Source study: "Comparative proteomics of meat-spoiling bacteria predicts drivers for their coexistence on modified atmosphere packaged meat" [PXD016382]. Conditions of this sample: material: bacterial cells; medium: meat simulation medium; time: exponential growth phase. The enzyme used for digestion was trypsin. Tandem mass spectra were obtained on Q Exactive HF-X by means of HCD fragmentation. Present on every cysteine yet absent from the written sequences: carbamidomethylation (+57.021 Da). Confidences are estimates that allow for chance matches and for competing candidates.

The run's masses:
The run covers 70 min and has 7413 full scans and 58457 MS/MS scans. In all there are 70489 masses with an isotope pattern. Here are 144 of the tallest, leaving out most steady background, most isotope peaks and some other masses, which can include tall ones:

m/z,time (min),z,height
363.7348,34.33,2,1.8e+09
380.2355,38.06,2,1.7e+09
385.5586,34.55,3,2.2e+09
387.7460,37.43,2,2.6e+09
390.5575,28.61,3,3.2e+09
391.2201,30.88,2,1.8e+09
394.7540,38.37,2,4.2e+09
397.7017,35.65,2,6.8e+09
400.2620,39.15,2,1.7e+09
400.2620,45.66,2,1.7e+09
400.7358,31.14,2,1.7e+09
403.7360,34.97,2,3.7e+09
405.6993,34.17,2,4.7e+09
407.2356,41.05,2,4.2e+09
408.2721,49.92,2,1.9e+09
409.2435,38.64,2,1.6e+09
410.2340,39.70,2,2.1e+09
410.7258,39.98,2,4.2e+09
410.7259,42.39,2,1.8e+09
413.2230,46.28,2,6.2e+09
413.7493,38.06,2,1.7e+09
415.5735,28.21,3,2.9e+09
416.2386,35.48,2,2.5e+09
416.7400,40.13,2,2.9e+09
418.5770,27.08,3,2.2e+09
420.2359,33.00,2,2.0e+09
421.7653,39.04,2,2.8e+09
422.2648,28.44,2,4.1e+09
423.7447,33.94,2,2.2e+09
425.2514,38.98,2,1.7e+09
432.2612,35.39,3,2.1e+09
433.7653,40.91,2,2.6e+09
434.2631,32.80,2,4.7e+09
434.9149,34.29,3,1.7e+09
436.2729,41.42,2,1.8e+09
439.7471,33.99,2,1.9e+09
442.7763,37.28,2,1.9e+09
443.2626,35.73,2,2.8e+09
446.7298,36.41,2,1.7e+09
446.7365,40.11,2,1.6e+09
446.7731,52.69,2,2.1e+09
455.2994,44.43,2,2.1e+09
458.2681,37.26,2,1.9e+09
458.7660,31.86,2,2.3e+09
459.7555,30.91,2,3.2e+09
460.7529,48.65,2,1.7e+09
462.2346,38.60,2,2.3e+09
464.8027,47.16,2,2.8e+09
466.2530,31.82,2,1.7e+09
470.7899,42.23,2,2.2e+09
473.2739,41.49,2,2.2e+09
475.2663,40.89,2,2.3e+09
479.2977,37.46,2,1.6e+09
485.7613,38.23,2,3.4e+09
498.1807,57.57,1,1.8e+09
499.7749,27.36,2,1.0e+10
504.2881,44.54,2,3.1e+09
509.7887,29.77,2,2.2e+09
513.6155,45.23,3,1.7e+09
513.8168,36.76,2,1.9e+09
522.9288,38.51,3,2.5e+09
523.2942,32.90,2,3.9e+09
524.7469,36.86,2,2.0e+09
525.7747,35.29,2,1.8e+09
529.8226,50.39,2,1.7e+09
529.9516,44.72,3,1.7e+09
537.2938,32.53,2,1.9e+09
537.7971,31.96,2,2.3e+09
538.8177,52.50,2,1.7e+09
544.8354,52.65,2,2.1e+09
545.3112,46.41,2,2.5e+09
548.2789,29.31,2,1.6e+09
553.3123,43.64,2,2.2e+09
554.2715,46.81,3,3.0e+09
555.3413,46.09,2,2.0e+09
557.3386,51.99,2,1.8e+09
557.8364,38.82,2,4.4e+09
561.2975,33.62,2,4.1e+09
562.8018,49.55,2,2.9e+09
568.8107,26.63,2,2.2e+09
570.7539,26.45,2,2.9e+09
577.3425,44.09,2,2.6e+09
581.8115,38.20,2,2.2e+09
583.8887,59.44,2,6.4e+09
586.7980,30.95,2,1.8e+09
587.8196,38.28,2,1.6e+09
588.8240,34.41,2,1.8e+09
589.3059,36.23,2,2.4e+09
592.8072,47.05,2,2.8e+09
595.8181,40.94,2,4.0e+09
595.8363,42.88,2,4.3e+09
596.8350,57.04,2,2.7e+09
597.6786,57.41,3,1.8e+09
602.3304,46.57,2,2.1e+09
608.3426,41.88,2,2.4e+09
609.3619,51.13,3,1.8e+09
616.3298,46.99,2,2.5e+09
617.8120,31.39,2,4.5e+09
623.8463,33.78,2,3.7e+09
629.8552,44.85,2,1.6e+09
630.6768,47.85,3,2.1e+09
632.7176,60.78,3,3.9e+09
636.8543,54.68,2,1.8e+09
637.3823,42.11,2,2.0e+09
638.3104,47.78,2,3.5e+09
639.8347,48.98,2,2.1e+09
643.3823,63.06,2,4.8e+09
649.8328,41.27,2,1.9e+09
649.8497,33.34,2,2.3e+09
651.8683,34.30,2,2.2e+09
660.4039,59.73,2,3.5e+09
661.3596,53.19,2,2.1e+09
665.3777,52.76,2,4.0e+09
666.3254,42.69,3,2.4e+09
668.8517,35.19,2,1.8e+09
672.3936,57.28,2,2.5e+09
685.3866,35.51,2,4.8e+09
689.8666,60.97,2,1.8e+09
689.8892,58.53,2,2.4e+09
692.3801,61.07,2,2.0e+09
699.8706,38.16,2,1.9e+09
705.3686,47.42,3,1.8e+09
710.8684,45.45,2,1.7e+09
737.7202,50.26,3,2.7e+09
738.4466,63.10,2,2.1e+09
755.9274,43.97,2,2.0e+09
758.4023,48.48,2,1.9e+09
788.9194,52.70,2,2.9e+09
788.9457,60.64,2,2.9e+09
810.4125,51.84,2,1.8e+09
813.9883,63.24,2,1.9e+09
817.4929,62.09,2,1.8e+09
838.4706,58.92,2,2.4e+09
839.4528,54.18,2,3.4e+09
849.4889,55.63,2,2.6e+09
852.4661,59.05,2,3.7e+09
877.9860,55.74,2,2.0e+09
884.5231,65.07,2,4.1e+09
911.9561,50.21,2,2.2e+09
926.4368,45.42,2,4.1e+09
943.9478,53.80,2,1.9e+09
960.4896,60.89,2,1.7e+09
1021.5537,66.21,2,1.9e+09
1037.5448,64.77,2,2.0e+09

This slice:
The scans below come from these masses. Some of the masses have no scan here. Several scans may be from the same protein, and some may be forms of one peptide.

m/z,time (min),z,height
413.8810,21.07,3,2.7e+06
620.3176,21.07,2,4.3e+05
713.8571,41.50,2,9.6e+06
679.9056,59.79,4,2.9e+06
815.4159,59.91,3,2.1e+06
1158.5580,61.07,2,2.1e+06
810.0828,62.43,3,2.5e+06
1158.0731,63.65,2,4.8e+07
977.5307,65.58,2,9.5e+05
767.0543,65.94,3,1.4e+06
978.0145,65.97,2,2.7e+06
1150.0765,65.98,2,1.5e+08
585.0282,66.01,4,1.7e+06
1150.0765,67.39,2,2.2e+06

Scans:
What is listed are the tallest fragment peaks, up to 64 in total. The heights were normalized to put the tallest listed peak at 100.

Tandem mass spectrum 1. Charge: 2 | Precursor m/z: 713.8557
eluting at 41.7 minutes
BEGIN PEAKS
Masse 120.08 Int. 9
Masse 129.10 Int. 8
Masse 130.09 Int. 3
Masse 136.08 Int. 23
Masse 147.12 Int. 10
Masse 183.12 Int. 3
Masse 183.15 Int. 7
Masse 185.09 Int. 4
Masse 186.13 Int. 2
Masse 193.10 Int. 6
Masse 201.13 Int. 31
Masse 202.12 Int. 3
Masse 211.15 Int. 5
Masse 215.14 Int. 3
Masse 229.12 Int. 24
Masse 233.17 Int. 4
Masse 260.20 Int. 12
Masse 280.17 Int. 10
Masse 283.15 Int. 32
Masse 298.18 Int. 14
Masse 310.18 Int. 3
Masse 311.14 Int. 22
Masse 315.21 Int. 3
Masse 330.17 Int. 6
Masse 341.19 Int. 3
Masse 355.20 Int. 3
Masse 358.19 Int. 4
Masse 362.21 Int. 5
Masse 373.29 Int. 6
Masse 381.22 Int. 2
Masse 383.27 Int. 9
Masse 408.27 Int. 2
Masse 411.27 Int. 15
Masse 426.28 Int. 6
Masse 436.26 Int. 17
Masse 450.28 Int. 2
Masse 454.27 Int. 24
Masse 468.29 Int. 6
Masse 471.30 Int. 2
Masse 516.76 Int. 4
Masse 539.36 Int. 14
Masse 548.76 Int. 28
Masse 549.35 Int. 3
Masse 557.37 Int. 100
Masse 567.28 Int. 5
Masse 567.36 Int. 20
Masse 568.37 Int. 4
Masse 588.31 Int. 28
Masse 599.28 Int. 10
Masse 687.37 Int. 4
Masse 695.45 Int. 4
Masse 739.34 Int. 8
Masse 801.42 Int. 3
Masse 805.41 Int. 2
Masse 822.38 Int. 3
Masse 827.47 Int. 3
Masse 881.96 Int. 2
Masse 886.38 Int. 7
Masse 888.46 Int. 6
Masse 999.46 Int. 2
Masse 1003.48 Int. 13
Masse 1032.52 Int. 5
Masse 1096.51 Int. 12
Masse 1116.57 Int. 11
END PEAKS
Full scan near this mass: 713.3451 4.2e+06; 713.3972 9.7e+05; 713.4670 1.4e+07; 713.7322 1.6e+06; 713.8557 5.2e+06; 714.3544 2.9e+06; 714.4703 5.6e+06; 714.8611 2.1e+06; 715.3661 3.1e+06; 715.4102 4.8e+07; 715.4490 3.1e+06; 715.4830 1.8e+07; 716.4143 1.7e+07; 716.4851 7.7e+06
ID: YFIDSNVPESQK, 99%
From: Ribosomal RNA small subunit methyltransferase E (rsmE, A0A1D2LUY4)
Ion assignments:
- F immonium, 120.08
- y1-H2O, 129.10
- y1-NH3, 130.09
- Y immonium, 136.08
- y1, 147.12
- a2, 283.15
- b2, 311.14
- y3, 362.21
- y5, 588.31
- y6, 687.37
- y7, 801.42
- b7-NH3, 822.38
- y8, 888.46
- y9, 1003.48
- y10, 1116.57

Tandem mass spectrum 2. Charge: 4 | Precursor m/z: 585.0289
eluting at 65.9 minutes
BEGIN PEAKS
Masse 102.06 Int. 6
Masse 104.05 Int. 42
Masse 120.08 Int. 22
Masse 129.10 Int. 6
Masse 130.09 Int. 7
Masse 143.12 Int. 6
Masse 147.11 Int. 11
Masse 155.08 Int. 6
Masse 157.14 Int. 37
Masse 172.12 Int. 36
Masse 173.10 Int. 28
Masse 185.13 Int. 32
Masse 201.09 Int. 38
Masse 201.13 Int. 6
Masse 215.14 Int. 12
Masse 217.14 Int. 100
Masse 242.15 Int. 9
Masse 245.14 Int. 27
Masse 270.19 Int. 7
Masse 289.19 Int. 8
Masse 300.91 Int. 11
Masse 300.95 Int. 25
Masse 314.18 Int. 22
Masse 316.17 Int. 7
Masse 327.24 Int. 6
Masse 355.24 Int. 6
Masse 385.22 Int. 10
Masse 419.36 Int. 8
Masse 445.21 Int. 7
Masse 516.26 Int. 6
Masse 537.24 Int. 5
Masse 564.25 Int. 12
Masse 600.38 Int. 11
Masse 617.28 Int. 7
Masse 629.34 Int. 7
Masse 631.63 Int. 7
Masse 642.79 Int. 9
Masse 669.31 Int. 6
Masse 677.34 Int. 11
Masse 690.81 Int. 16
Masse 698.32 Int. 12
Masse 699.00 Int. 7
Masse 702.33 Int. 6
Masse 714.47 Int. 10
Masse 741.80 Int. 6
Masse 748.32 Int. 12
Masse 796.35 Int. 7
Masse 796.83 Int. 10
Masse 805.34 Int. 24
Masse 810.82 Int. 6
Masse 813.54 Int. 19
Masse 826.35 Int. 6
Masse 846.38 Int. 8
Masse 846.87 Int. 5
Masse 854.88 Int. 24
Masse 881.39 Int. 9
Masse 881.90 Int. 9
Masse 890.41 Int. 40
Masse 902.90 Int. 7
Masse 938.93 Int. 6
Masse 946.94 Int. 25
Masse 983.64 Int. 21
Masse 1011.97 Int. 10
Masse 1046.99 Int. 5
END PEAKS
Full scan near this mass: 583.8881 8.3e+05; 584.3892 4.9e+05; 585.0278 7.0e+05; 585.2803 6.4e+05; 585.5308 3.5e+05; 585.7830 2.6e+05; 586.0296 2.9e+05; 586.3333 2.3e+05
ID: no peptide assigned

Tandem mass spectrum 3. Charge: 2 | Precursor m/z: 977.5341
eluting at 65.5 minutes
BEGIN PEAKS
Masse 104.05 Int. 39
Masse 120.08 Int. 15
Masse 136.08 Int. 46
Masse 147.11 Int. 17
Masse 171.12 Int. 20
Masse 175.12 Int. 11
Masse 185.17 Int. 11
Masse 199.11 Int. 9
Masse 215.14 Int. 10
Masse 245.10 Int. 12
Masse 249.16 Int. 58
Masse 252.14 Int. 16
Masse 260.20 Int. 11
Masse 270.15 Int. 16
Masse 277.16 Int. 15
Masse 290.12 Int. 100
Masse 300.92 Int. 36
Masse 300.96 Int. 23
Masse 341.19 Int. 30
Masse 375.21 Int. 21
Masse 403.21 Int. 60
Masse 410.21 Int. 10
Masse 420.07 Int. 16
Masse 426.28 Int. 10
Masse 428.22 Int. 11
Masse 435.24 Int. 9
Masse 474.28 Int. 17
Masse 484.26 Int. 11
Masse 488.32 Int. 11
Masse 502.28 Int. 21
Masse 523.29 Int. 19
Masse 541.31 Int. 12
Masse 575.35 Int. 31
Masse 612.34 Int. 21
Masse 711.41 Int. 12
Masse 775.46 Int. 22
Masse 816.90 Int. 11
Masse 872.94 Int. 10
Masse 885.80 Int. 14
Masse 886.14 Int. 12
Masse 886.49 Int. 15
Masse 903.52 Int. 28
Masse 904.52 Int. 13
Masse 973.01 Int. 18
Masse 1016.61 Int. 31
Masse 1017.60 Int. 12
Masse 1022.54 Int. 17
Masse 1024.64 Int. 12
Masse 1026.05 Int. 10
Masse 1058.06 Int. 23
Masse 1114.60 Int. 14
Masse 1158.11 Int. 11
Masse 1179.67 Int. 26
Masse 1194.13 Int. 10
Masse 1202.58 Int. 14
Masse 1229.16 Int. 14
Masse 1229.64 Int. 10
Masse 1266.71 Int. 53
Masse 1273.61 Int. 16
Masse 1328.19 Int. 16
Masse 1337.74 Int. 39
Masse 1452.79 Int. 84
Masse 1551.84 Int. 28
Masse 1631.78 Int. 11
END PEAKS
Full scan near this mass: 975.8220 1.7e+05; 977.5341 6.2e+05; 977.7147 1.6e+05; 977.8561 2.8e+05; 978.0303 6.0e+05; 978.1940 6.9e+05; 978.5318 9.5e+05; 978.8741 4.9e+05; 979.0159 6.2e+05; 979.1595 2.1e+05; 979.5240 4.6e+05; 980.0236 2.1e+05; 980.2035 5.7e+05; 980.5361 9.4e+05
ID: TGMLVDASYIQTVSDILK, 90%
From: Hydroxymethylpyrimidine/phosphomethylpyrimidine kinase (thiD, A0A2X0RQJ5)
Ion assignments:
- M immonium, 104.05
- Y immonium, 136.08
- y1, 147.11
- int YI-CO, 249.16
- y2, 260.20
- int YI, 277.16
- b3, 290.12
- a4, 375.21
- b4, 403.21
- a5, 474.28
- b5-H2O, 484.26
- y4, 488.32
- b5, 502.28
- y5, 575.35
- y7, 775.46
- y8-NH3, 886.49
- y8, 903.52
- y9, 1016.61
- y10, 1179.67
- y11, 1266.71
- y12, 1337.74
- y13, 1452.79
- y14, 1551.84

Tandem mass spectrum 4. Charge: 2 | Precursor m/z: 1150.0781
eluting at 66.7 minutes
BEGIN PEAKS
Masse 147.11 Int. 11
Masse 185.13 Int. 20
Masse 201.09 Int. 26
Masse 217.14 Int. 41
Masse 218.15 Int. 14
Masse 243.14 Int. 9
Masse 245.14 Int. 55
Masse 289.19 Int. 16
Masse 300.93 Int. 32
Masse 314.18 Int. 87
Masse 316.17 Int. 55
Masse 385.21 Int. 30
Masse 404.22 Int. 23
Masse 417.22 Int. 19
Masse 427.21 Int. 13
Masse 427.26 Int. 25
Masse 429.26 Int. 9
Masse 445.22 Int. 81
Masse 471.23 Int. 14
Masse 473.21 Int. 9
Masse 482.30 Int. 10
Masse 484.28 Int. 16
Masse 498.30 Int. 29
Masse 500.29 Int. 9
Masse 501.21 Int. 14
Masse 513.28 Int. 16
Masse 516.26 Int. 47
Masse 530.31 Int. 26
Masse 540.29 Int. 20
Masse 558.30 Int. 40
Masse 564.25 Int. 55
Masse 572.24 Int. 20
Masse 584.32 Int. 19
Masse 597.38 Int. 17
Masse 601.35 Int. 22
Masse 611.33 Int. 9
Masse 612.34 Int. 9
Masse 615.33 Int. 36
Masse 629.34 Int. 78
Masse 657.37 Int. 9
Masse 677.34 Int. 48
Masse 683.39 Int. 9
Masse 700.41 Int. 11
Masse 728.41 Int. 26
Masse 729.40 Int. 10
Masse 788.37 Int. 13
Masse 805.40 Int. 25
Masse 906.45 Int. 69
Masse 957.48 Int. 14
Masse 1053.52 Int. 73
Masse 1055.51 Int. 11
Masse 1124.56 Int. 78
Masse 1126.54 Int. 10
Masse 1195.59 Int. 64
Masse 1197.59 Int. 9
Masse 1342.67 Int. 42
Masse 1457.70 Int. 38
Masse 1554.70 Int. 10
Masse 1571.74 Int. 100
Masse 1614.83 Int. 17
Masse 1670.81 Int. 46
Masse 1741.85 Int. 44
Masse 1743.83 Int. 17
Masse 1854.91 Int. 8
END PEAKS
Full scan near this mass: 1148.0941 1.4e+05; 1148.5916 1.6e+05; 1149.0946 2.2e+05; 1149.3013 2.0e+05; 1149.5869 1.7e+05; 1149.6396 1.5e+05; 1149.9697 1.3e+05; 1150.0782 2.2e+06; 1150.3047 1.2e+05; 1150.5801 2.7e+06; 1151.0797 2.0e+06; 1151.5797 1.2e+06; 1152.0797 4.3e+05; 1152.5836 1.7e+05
ID: MLAELAVNDFAAFTQLCDAAK, 99%
From: Large ribosomal subunit protein bL20 (rplT, A0A1D2LY64)
Ion assignments:
- y1, 147.11
- int LA, 185.13
- int AE, 201.09
- a2, 217.14
- y2, 218.15
- int EL, 243.14
- b2, 245.14
- y3, 289.19
- int LAE, 314.18
- b3, 316.17
- int AELA, 385.21
- y4, 404.22
- a4, 417.22
- b4-H2O, 427.21
- int LAEL, 427.26
- b4, 445.22
- a5, 530.31
- b5-H2O, 540.29
- b5, 558.30
- y5, 564.25
- a6, 601.35
- b6-H2O, 611.33
- b6, 629.34
- y6, 677.34
- a7, 700.41
- b7, 728.41
- y7-NH3, 788.37
- y7, 805.40
- y8, 906.45
- b9, 957.48
- y9, 1053.52
- y10, 1124.56
- y11, 1195.59
- y12, 1342.67
- y13, 1457.70
- y14, 1571.74
- y15, 1670.81
- y16, 1741.85

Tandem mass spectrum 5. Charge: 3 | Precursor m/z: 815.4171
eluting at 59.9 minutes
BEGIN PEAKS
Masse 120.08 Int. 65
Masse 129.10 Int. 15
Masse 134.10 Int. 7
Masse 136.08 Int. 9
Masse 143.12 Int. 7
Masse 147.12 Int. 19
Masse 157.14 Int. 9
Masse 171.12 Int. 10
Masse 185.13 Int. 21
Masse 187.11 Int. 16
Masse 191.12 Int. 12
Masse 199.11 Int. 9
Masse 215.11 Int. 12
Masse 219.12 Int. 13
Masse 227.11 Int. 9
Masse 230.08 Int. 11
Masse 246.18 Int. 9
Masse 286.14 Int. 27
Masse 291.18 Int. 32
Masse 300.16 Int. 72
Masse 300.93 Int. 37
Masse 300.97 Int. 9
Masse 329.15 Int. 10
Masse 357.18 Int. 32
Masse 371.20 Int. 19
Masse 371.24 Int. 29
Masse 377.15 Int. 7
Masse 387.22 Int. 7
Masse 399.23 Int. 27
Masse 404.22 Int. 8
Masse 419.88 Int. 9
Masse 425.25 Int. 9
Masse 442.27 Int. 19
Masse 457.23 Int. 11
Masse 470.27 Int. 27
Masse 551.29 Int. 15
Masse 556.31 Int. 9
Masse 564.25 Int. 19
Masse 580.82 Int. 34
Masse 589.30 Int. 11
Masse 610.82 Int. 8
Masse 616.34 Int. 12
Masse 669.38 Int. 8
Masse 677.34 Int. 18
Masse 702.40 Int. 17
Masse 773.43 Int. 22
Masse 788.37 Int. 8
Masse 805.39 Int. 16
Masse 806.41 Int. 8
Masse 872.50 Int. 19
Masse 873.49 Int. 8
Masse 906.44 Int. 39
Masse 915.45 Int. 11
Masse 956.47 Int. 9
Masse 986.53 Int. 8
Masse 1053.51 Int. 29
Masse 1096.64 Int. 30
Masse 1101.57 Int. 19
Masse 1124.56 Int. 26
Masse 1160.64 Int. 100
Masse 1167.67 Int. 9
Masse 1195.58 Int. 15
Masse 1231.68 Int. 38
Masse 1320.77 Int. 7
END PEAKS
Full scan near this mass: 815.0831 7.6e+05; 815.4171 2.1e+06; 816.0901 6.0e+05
ID: KM(+15.99)LAELAVNDFAAFTQLCDAAK with an M+1 precursor, 99%
From: Large ribosomal subunit protein bL20 (rplT, A0A1D2LY64)
Ion assignments:
- F immonium, 120.08
- y1-H2O, 129.10
- y1, 147.12
- int VND, 329.15
- int NDF, 377.15
- b7++, 387.22
- y4, 404.22
- b10++, 551.29
- y5, 564.25
- b5, 589.30
- y6, 677.34
- b6, 702.40
- b7, 773.43
- y7-NH3, 788.37
- y7, 805.39
- b8, 872.50
- y8, 906.44
- b9, 986.53
- y9, 1053.51
- b10, 1101.57
- y10, 1124.56
- y11, 1195.58

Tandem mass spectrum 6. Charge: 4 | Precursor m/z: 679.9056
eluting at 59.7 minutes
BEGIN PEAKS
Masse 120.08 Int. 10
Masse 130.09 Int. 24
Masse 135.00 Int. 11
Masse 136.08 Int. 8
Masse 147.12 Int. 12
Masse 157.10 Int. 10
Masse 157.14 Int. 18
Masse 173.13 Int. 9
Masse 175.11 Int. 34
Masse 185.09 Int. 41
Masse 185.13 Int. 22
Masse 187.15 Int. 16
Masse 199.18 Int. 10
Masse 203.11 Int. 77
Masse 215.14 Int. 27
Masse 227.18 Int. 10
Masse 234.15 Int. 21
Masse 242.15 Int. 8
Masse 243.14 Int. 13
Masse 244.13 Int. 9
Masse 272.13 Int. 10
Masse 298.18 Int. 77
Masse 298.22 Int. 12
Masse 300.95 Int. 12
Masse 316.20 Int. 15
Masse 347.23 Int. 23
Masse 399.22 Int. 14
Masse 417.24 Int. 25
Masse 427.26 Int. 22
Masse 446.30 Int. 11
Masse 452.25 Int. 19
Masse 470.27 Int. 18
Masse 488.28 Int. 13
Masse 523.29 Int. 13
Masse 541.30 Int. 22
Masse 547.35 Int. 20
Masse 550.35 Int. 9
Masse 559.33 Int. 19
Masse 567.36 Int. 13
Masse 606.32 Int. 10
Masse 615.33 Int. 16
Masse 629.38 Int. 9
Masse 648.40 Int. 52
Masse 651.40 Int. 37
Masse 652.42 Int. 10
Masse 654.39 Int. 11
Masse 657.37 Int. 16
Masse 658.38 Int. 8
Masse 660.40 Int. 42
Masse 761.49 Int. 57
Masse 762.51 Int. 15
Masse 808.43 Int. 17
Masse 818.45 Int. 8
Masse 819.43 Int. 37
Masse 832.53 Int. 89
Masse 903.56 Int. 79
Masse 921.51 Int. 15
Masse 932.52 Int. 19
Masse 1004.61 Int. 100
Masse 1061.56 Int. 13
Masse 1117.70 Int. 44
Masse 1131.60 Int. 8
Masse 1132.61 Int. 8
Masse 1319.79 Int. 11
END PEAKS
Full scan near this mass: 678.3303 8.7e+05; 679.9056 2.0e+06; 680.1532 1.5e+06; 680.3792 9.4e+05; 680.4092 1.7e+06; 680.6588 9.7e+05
ID: no confident match

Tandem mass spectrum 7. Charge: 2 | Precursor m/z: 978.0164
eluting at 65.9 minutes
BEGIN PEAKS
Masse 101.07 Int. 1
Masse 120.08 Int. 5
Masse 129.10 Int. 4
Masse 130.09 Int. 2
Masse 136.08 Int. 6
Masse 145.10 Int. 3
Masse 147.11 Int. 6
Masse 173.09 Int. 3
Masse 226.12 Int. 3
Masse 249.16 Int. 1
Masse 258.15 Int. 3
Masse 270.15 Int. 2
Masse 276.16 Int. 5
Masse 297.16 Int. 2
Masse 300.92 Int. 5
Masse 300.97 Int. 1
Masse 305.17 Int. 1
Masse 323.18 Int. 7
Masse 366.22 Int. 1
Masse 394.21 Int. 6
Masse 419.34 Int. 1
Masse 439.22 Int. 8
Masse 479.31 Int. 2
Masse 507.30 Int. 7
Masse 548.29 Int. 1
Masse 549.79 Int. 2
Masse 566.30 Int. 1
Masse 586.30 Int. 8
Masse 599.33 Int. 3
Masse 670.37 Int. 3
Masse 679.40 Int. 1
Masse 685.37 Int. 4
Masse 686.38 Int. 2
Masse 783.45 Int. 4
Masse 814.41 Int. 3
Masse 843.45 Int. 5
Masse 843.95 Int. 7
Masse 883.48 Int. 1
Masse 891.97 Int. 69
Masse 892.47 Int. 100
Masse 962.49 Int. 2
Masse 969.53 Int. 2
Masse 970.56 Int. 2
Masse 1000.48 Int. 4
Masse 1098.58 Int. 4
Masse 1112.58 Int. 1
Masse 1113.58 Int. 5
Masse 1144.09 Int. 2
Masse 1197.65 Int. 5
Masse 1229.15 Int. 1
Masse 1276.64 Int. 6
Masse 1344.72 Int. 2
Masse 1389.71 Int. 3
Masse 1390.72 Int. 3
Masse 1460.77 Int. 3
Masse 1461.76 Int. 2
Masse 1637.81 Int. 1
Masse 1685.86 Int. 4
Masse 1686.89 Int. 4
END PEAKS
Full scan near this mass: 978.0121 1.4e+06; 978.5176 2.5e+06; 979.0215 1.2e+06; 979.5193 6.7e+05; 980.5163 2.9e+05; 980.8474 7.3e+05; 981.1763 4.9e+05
ID: TAPPQALYLWEVFYEK, 99%
From: tRNA pseudouridine synthase A (truA, A0A2X0RTB3)
Ion assignments:
- Q immonium, 101.07
- F immonium, 120.08
- y1-H2O, 129.10
- y1-NH3, 130.09
- Y immonium, 136.08
- a2, 145.10
- y1, 147.11
- b2, 173.09
- int PQ, 226.12
- y2-H2O, 258.15
- b3, 270.15
- y2, 276.16
- int PQA, 297.16
- int PPQ, 323.18
- int APPQ, 394.21
- y3, 439.22
- int PPQAL, 507.30
- b6-H2O, 548.29
- b6, 566.30
- y4, 586.30
- int PPQALY, 670.37
- y5, 685.37
- y6, 814.41
- y13++, 843.45
- y13++ M+1, 843.95
- y14++, 891.97
- y14++ M+1, 892.47
- y7, 1000.48
- y8, 1113.58
- y9, 1276.64
- y11, 1460.77

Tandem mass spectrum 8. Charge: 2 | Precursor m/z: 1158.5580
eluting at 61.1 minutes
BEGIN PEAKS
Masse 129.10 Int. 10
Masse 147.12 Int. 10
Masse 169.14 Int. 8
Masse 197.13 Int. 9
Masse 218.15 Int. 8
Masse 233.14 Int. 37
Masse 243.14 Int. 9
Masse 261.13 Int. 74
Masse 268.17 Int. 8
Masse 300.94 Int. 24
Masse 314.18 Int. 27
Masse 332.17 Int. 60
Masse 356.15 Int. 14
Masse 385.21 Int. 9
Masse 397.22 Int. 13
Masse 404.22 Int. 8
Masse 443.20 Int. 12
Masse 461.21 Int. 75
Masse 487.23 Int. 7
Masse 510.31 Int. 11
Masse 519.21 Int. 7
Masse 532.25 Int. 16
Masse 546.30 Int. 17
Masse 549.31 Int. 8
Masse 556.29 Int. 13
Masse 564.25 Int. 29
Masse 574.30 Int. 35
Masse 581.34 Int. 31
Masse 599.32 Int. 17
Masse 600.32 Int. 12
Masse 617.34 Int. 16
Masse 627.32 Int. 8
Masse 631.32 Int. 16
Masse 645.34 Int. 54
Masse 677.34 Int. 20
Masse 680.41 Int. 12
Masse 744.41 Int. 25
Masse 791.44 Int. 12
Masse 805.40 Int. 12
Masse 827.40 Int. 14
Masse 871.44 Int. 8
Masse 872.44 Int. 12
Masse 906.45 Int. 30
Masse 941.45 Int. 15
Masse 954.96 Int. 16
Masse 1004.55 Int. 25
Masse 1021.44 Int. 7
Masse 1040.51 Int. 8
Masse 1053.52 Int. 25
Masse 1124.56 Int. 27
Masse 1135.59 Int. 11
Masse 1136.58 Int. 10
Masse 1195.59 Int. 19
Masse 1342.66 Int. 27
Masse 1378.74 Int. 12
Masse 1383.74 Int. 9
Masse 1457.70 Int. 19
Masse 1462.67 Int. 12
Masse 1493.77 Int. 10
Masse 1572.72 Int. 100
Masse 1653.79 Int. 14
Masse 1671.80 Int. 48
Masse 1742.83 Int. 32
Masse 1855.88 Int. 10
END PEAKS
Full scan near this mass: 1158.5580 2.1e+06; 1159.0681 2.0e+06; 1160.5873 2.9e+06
Against scan 4, this peptide measures about 16.96 Da heavier. The peaks in common include that scan's y6, y7, y8, y9, y10, y11, y12 and y13.
ID: M(+15.99)LAELAVN(+0.98)DFAAFTQLCDAAK, 99%
From: Large ribosomal subunit protein bL20 (rplT, A0A1D2LY64)
Ion assignments:
- y1-H2O, 129.10
- y1, 147.12
- b2-CH4SO, 197.13
- y2, 218.15
- a2, 233.14
- int EL, 243.14
- b2, 261.13
- b3-CH4SO, 268.17
- int LAE, 314.18
- b3, 332.17
- int AELA, 385.21
- b4-CH4SO, 397.22
- y4, 404.22
- b4-H2O, 443.20
- b4, 461.21
- a5, 546.30
- b5-H2O, 556.29
- y5, 564.25
- b5, 574.30
- b6-CH4SO, 581.34
- a6, 617.34
- b6-H2O, 627.32
- b6, 645.34
- y6, 677.34
- b7-CH4SO, 680.41
- b7, 744.41
- y7, 805.40
- y15-H2O++, 827.40
- y8, 906.45
- y9, 1053.52
- y10, 1124.56
- y11, 1195.59
- y12, 1342.66
- y13, 1457.70
- y14, 1572.72
- y15-H2O, 1653.79
- y15, 1671.80
- y16, 1742.83

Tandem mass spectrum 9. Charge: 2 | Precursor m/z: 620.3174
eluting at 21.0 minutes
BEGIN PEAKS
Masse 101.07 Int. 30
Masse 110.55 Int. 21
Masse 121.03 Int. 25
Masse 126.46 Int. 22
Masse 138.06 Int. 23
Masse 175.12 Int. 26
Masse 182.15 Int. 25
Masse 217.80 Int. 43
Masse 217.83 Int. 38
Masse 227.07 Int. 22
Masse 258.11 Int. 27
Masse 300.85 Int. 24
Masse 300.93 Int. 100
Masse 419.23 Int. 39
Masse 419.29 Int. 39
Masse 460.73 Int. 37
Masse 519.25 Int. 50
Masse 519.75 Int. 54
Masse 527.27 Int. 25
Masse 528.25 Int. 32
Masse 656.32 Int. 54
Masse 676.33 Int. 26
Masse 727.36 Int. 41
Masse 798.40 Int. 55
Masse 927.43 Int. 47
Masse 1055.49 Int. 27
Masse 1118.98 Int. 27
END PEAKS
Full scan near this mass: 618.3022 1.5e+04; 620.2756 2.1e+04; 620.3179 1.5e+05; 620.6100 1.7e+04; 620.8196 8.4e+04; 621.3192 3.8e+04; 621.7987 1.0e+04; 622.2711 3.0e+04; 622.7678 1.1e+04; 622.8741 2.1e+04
ID: IAQEAAEQSHR, 98%
From: Ribosomal RNA small subunit methyltransferase E (rsmE, A0A1D2LUY4)
Ion assignments:
- Q immonium, 101.07
- y1, 175.12
- y9-H2O++, 519.25
- y9-NH3++, 519.75
- y4, 527.27
- y9++, 528.25
- y5, 656.32
- y6, 727.36
- y7, 798.40
- y8, 927.43
- y9, 1055.49

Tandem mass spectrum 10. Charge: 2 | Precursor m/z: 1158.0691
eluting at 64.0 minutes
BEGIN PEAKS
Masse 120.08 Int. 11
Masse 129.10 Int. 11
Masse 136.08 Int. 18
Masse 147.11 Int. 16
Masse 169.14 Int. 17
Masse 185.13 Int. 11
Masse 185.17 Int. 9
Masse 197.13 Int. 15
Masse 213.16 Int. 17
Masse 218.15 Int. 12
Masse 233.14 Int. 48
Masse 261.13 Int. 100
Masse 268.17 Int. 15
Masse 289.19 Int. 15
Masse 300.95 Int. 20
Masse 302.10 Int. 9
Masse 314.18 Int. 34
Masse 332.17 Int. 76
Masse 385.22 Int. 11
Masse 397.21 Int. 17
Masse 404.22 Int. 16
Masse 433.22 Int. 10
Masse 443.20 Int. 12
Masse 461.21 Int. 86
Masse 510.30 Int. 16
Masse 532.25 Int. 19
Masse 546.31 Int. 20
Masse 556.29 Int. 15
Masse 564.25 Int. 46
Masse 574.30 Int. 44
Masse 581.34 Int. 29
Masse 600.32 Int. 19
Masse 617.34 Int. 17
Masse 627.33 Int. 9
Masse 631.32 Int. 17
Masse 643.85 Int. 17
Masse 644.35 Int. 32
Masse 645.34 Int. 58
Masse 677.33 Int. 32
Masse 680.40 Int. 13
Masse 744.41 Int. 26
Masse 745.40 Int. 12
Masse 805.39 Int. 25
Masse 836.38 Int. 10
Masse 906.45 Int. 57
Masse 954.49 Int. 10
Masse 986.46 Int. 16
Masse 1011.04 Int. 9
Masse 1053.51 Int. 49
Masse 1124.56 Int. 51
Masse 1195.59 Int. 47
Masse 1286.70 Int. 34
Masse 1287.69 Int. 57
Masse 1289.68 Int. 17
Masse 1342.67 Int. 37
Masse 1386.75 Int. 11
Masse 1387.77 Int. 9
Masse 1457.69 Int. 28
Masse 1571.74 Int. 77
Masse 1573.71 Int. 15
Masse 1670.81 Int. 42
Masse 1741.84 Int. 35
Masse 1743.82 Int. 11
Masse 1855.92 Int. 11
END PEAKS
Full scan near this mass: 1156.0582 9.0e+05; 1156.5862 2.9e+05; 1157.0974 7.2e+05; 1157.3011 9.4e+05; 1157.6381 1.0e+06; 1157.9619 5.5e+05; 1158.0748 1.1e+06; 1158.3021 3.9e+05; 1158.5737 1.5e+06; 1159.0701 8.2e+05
Relative to scan 8, this peptide measures about 0.98 Da lighter. The peaks in common include scan 8's y6, y7, y8, y9, y10, y11, y12 and y13. Moved by the same mass: that scan's y14 to 1571.74, y15 to 1670.81, y16 to 1741.84.
ID: M(+15.99)LAELAVNDFAAFTQLCDAAK, 99%
From: Large ribosomal subunit protein bL20 (rplT, A0A1D2LY64)
Ion assignments:
- F immonium, 120.08
- y1-H2O, 129.10
- y1, 147.11
- int LA, 185.13
- b2-CH4SO, 197.13
- y2, 218.15
- a2, 233.14
- b2, 261.13
- b3-CH4SO, 268.17
- y3, 289.19
- int LAE, 314.18
- b3, 332.17
- int AELA, 385.22
- b4-CH4SO, 397.21
- y4, 404.22
- a4, 433.22
- b4-H2O, 443.20
- b4, 461.21
- b5-CH4SO, 510.30
- a5, 546.31
- b5-H2O, 556.29
- y5, 564.25
- b5, 574.30
- b6-CH4SO, 581.34
- a6, 617.34
- b6-H2O, 627.33
- b6, 645.34
- y6, 677.33
- b7, 744.41
- y7, 805.39
- y8, 906.45
- y9, 1053.51
- y10, 1124.56
- y11, 1195.59
- y12, 1342.67
- y13, 1457.69
- y14, 1571.74
- y15, 1670.81
- y16, 1741.84

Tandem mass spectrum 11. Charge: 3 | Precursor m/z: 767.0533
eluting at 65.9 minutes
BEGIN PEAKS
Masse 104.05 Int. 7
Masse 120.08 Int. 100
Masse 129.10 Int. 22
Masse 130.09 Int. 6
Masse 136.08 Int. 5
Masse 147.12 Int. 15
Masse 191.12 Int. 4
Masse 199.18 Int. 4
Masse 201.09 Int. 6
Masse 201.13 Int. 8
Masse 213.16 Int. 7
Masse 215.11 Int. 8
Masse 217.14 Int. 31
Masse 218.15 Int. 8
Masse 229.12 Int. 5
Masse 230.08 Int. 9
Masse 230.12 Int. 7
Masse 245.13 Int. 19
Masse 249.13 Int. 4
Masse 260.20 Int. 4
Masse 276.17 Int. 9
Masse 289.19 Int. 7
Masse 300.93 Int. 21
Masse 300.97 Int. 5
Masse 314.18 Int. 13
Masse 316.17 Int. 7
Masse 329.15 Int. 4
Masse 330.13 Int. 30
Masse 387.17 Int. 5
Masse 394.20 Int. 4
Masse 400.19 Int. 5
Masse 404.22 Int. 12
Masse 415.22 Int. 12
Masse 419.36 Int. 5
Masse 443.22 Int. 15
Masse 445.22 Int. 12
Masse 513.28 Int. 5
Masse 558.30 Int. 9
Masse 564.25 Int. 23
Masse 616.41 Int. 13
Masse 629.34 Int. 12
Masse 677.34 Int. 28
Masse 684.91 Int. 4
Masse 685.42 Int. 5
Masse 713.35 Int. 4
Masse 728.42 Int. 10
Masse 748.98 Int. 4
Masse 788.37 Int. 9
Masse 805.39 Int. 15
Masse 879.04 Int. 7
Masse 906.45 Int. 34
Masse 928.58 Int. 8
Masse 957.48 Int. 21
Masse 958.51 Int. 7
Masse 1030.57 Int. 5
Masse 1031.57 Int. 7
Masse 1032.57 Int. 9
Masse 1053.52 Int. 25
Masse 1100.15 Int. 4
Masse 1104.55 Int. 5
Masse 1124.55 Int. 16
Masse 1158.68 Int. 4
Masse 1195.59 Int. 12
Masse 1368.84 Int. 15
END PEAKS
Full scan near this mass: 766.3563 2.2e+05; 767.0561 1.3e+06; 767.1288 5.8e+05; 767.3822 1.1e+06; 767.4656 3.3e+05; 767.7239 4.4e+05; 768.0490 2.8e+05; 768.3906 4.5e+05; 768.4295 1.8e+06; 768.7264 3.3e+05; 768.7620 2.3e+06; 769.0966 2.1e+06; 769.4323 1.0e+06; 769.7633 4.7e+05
The same neutral mass as scan 4, at another charge. Shared peaks include scan 4's y4, y5, y6, y7, y8, y9, y10 and y11.
ID: MLAELAVNDFAAFTQLCDAAK, 99%
From: Large ribosomal subunit protein bL20 (rplT, A0A1D2LY64)
Ion assignments:
- M immonium, 104.05
- F immonium, 120.08
- y1-H2O, 129.10
- y1-NH3, 130.09
- y1, 147.12
- int AE, 201.09
- y2-NH3, 201.13
- a2, 217.14
- y2, 218.15
- int ND, 230.08
- int TQ, 230.12
- b2, 245.13
- int FT, 249.13
- y3, 289.19
- int LAE, 314.18
- b3, 316.17
- int VND, 329.15
- y7-H2O++, 394.20
- int AVND, 400.19
- y4, 404.22
- b4, 445.22
- b5, 558.30
- y5, 564.25
- b6, 629.34
- y6, 677.34
- b7, 728.42
- y7-NH3, 788.37
- y7, 805.39
- y8, 906.45
- b9, 957.48
- y9, 1053.52
- b10, 1104.55
- y10, 1124.55
- y11, 1195.59

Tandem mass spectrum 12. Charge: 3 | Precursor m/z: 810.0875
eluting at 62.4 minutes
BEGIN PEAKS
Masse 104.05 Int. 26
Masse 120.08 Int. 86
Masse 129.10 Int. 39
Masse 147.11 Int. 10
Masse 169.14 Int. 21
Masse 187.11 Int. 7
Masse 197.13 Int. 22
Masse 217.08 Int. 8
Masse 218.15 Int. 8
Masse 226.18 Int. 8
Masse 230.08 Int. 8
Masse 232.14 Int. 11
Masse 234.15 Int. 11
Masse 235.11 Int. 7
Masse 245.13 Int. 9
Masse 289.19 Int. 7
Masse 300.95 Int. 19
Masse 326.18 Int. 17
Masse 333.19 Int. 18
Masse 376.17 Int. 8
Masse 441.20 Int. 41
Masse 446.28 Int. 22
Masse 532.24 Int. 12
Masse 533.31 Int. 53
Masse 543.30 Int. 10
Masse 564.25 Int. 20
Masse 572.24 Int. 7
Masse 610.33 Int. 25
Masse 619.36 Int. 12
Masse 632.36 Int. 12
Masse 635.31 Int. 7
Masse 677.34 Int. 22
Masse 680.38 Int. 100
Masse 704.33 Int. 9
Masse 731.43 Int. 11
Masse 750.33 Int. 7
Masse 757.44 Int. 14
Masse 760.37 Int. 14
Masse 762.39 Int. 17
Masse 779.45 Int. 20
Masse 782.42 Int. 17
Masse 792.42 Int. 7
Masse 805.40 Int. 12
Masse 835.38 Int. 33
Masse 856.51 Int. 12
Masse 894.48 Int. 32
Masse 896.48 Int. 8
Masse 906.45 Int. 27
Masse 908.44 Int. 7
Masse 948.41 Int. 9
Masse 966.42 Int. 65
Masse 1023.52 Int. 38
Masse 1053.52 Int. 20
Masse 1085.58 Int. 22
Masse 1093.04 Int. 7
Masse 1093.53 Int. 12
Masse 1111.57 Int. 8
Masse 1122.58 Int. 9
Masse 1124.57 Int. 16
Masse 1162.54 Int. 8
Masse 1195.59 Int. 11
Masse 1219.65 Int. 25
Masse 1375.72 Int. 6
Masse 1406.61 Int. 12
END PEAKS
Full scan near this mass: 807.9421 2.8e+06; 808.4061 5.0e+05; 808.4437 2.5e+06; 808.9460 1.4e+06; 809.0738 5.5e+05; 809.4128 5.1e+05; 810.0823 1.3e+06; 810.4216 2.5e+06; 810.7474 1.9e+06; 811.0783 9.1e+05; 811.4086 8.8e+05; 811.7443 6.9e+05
ID: KMLAELAVNDFAAFTQLCDAAK with an M+1 precursor, 99%
From: Large ribosomal subunit protein bL20 (rplT, A0A1D2LY64)
Ion assignments:
- M immonium, 104.05
- F immonium, 120.08
- y1-H2O, 129.10
- y1, 147.11
- y2, 218.15
- y3, 289.19
- b10++, 543.30
- y5, 564.25
- y6, 677.34
- b7, 757.44
- y7, 805.40
- b8, 856.51
- y8, 906.45
- y9, 1053.52
- b10, 1085.58
- y10, 1124.57
- y11, 1195.59

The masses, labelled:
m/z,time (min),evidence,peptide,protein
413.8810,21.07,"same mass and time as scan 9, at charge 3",IAQEAAEQSHR,rsmE
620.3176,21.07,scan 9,IAQEAAEQSHR,rsmE
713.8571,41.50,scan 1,YFIDSNVPESQK,rsmE
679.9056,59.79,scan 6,unknown,-
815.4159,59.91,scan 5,KM(+15.99)LAELAVNDFAAFTQLCDAAK with an M+1 precursor,rplT
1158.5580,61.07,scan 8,M(+15.99)LAELAVN(+0.98)DFAAFTQLCDAAK,rplT
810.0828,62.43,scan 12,KMLAELAVNDFAAFTQLCDAAK with an M+1 precursor,rplT
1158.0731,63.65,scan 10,M(+15.99)LAELAVNDFAAFTQLCDAAK,rplT
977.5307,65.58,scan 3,TGMLVDASYIQTVSDILK,thiD
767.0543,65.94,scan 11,MLAELAVNDFAAFTQLCDAAK,rplT
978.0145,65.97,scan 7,TAPPQALYLWEVFYEK,truA
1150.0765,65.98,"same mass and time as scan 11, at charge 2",MLAELAVNDFAAFTQLCDAAK,rplT
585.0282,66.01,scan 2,unknown,-
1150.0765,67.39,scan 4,MLAELAVNDFAAFTQLCDAAK,rplT

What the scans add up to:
- Scans 1 and 9: 2 peptides of Ribosomal RNA small subunit methyltransferase E (rsmE, A0A1D2LUY4). These scans cover residues 4-15 and 132-142 of its 248 residues.
- Scans 4, 5, 8, 10, 11 and 12: 2 peptides of Large ribosomal subunit protein bL20 (rplT, A0A1D2LY64). These scans cover residues 93-114 of its 119 residues.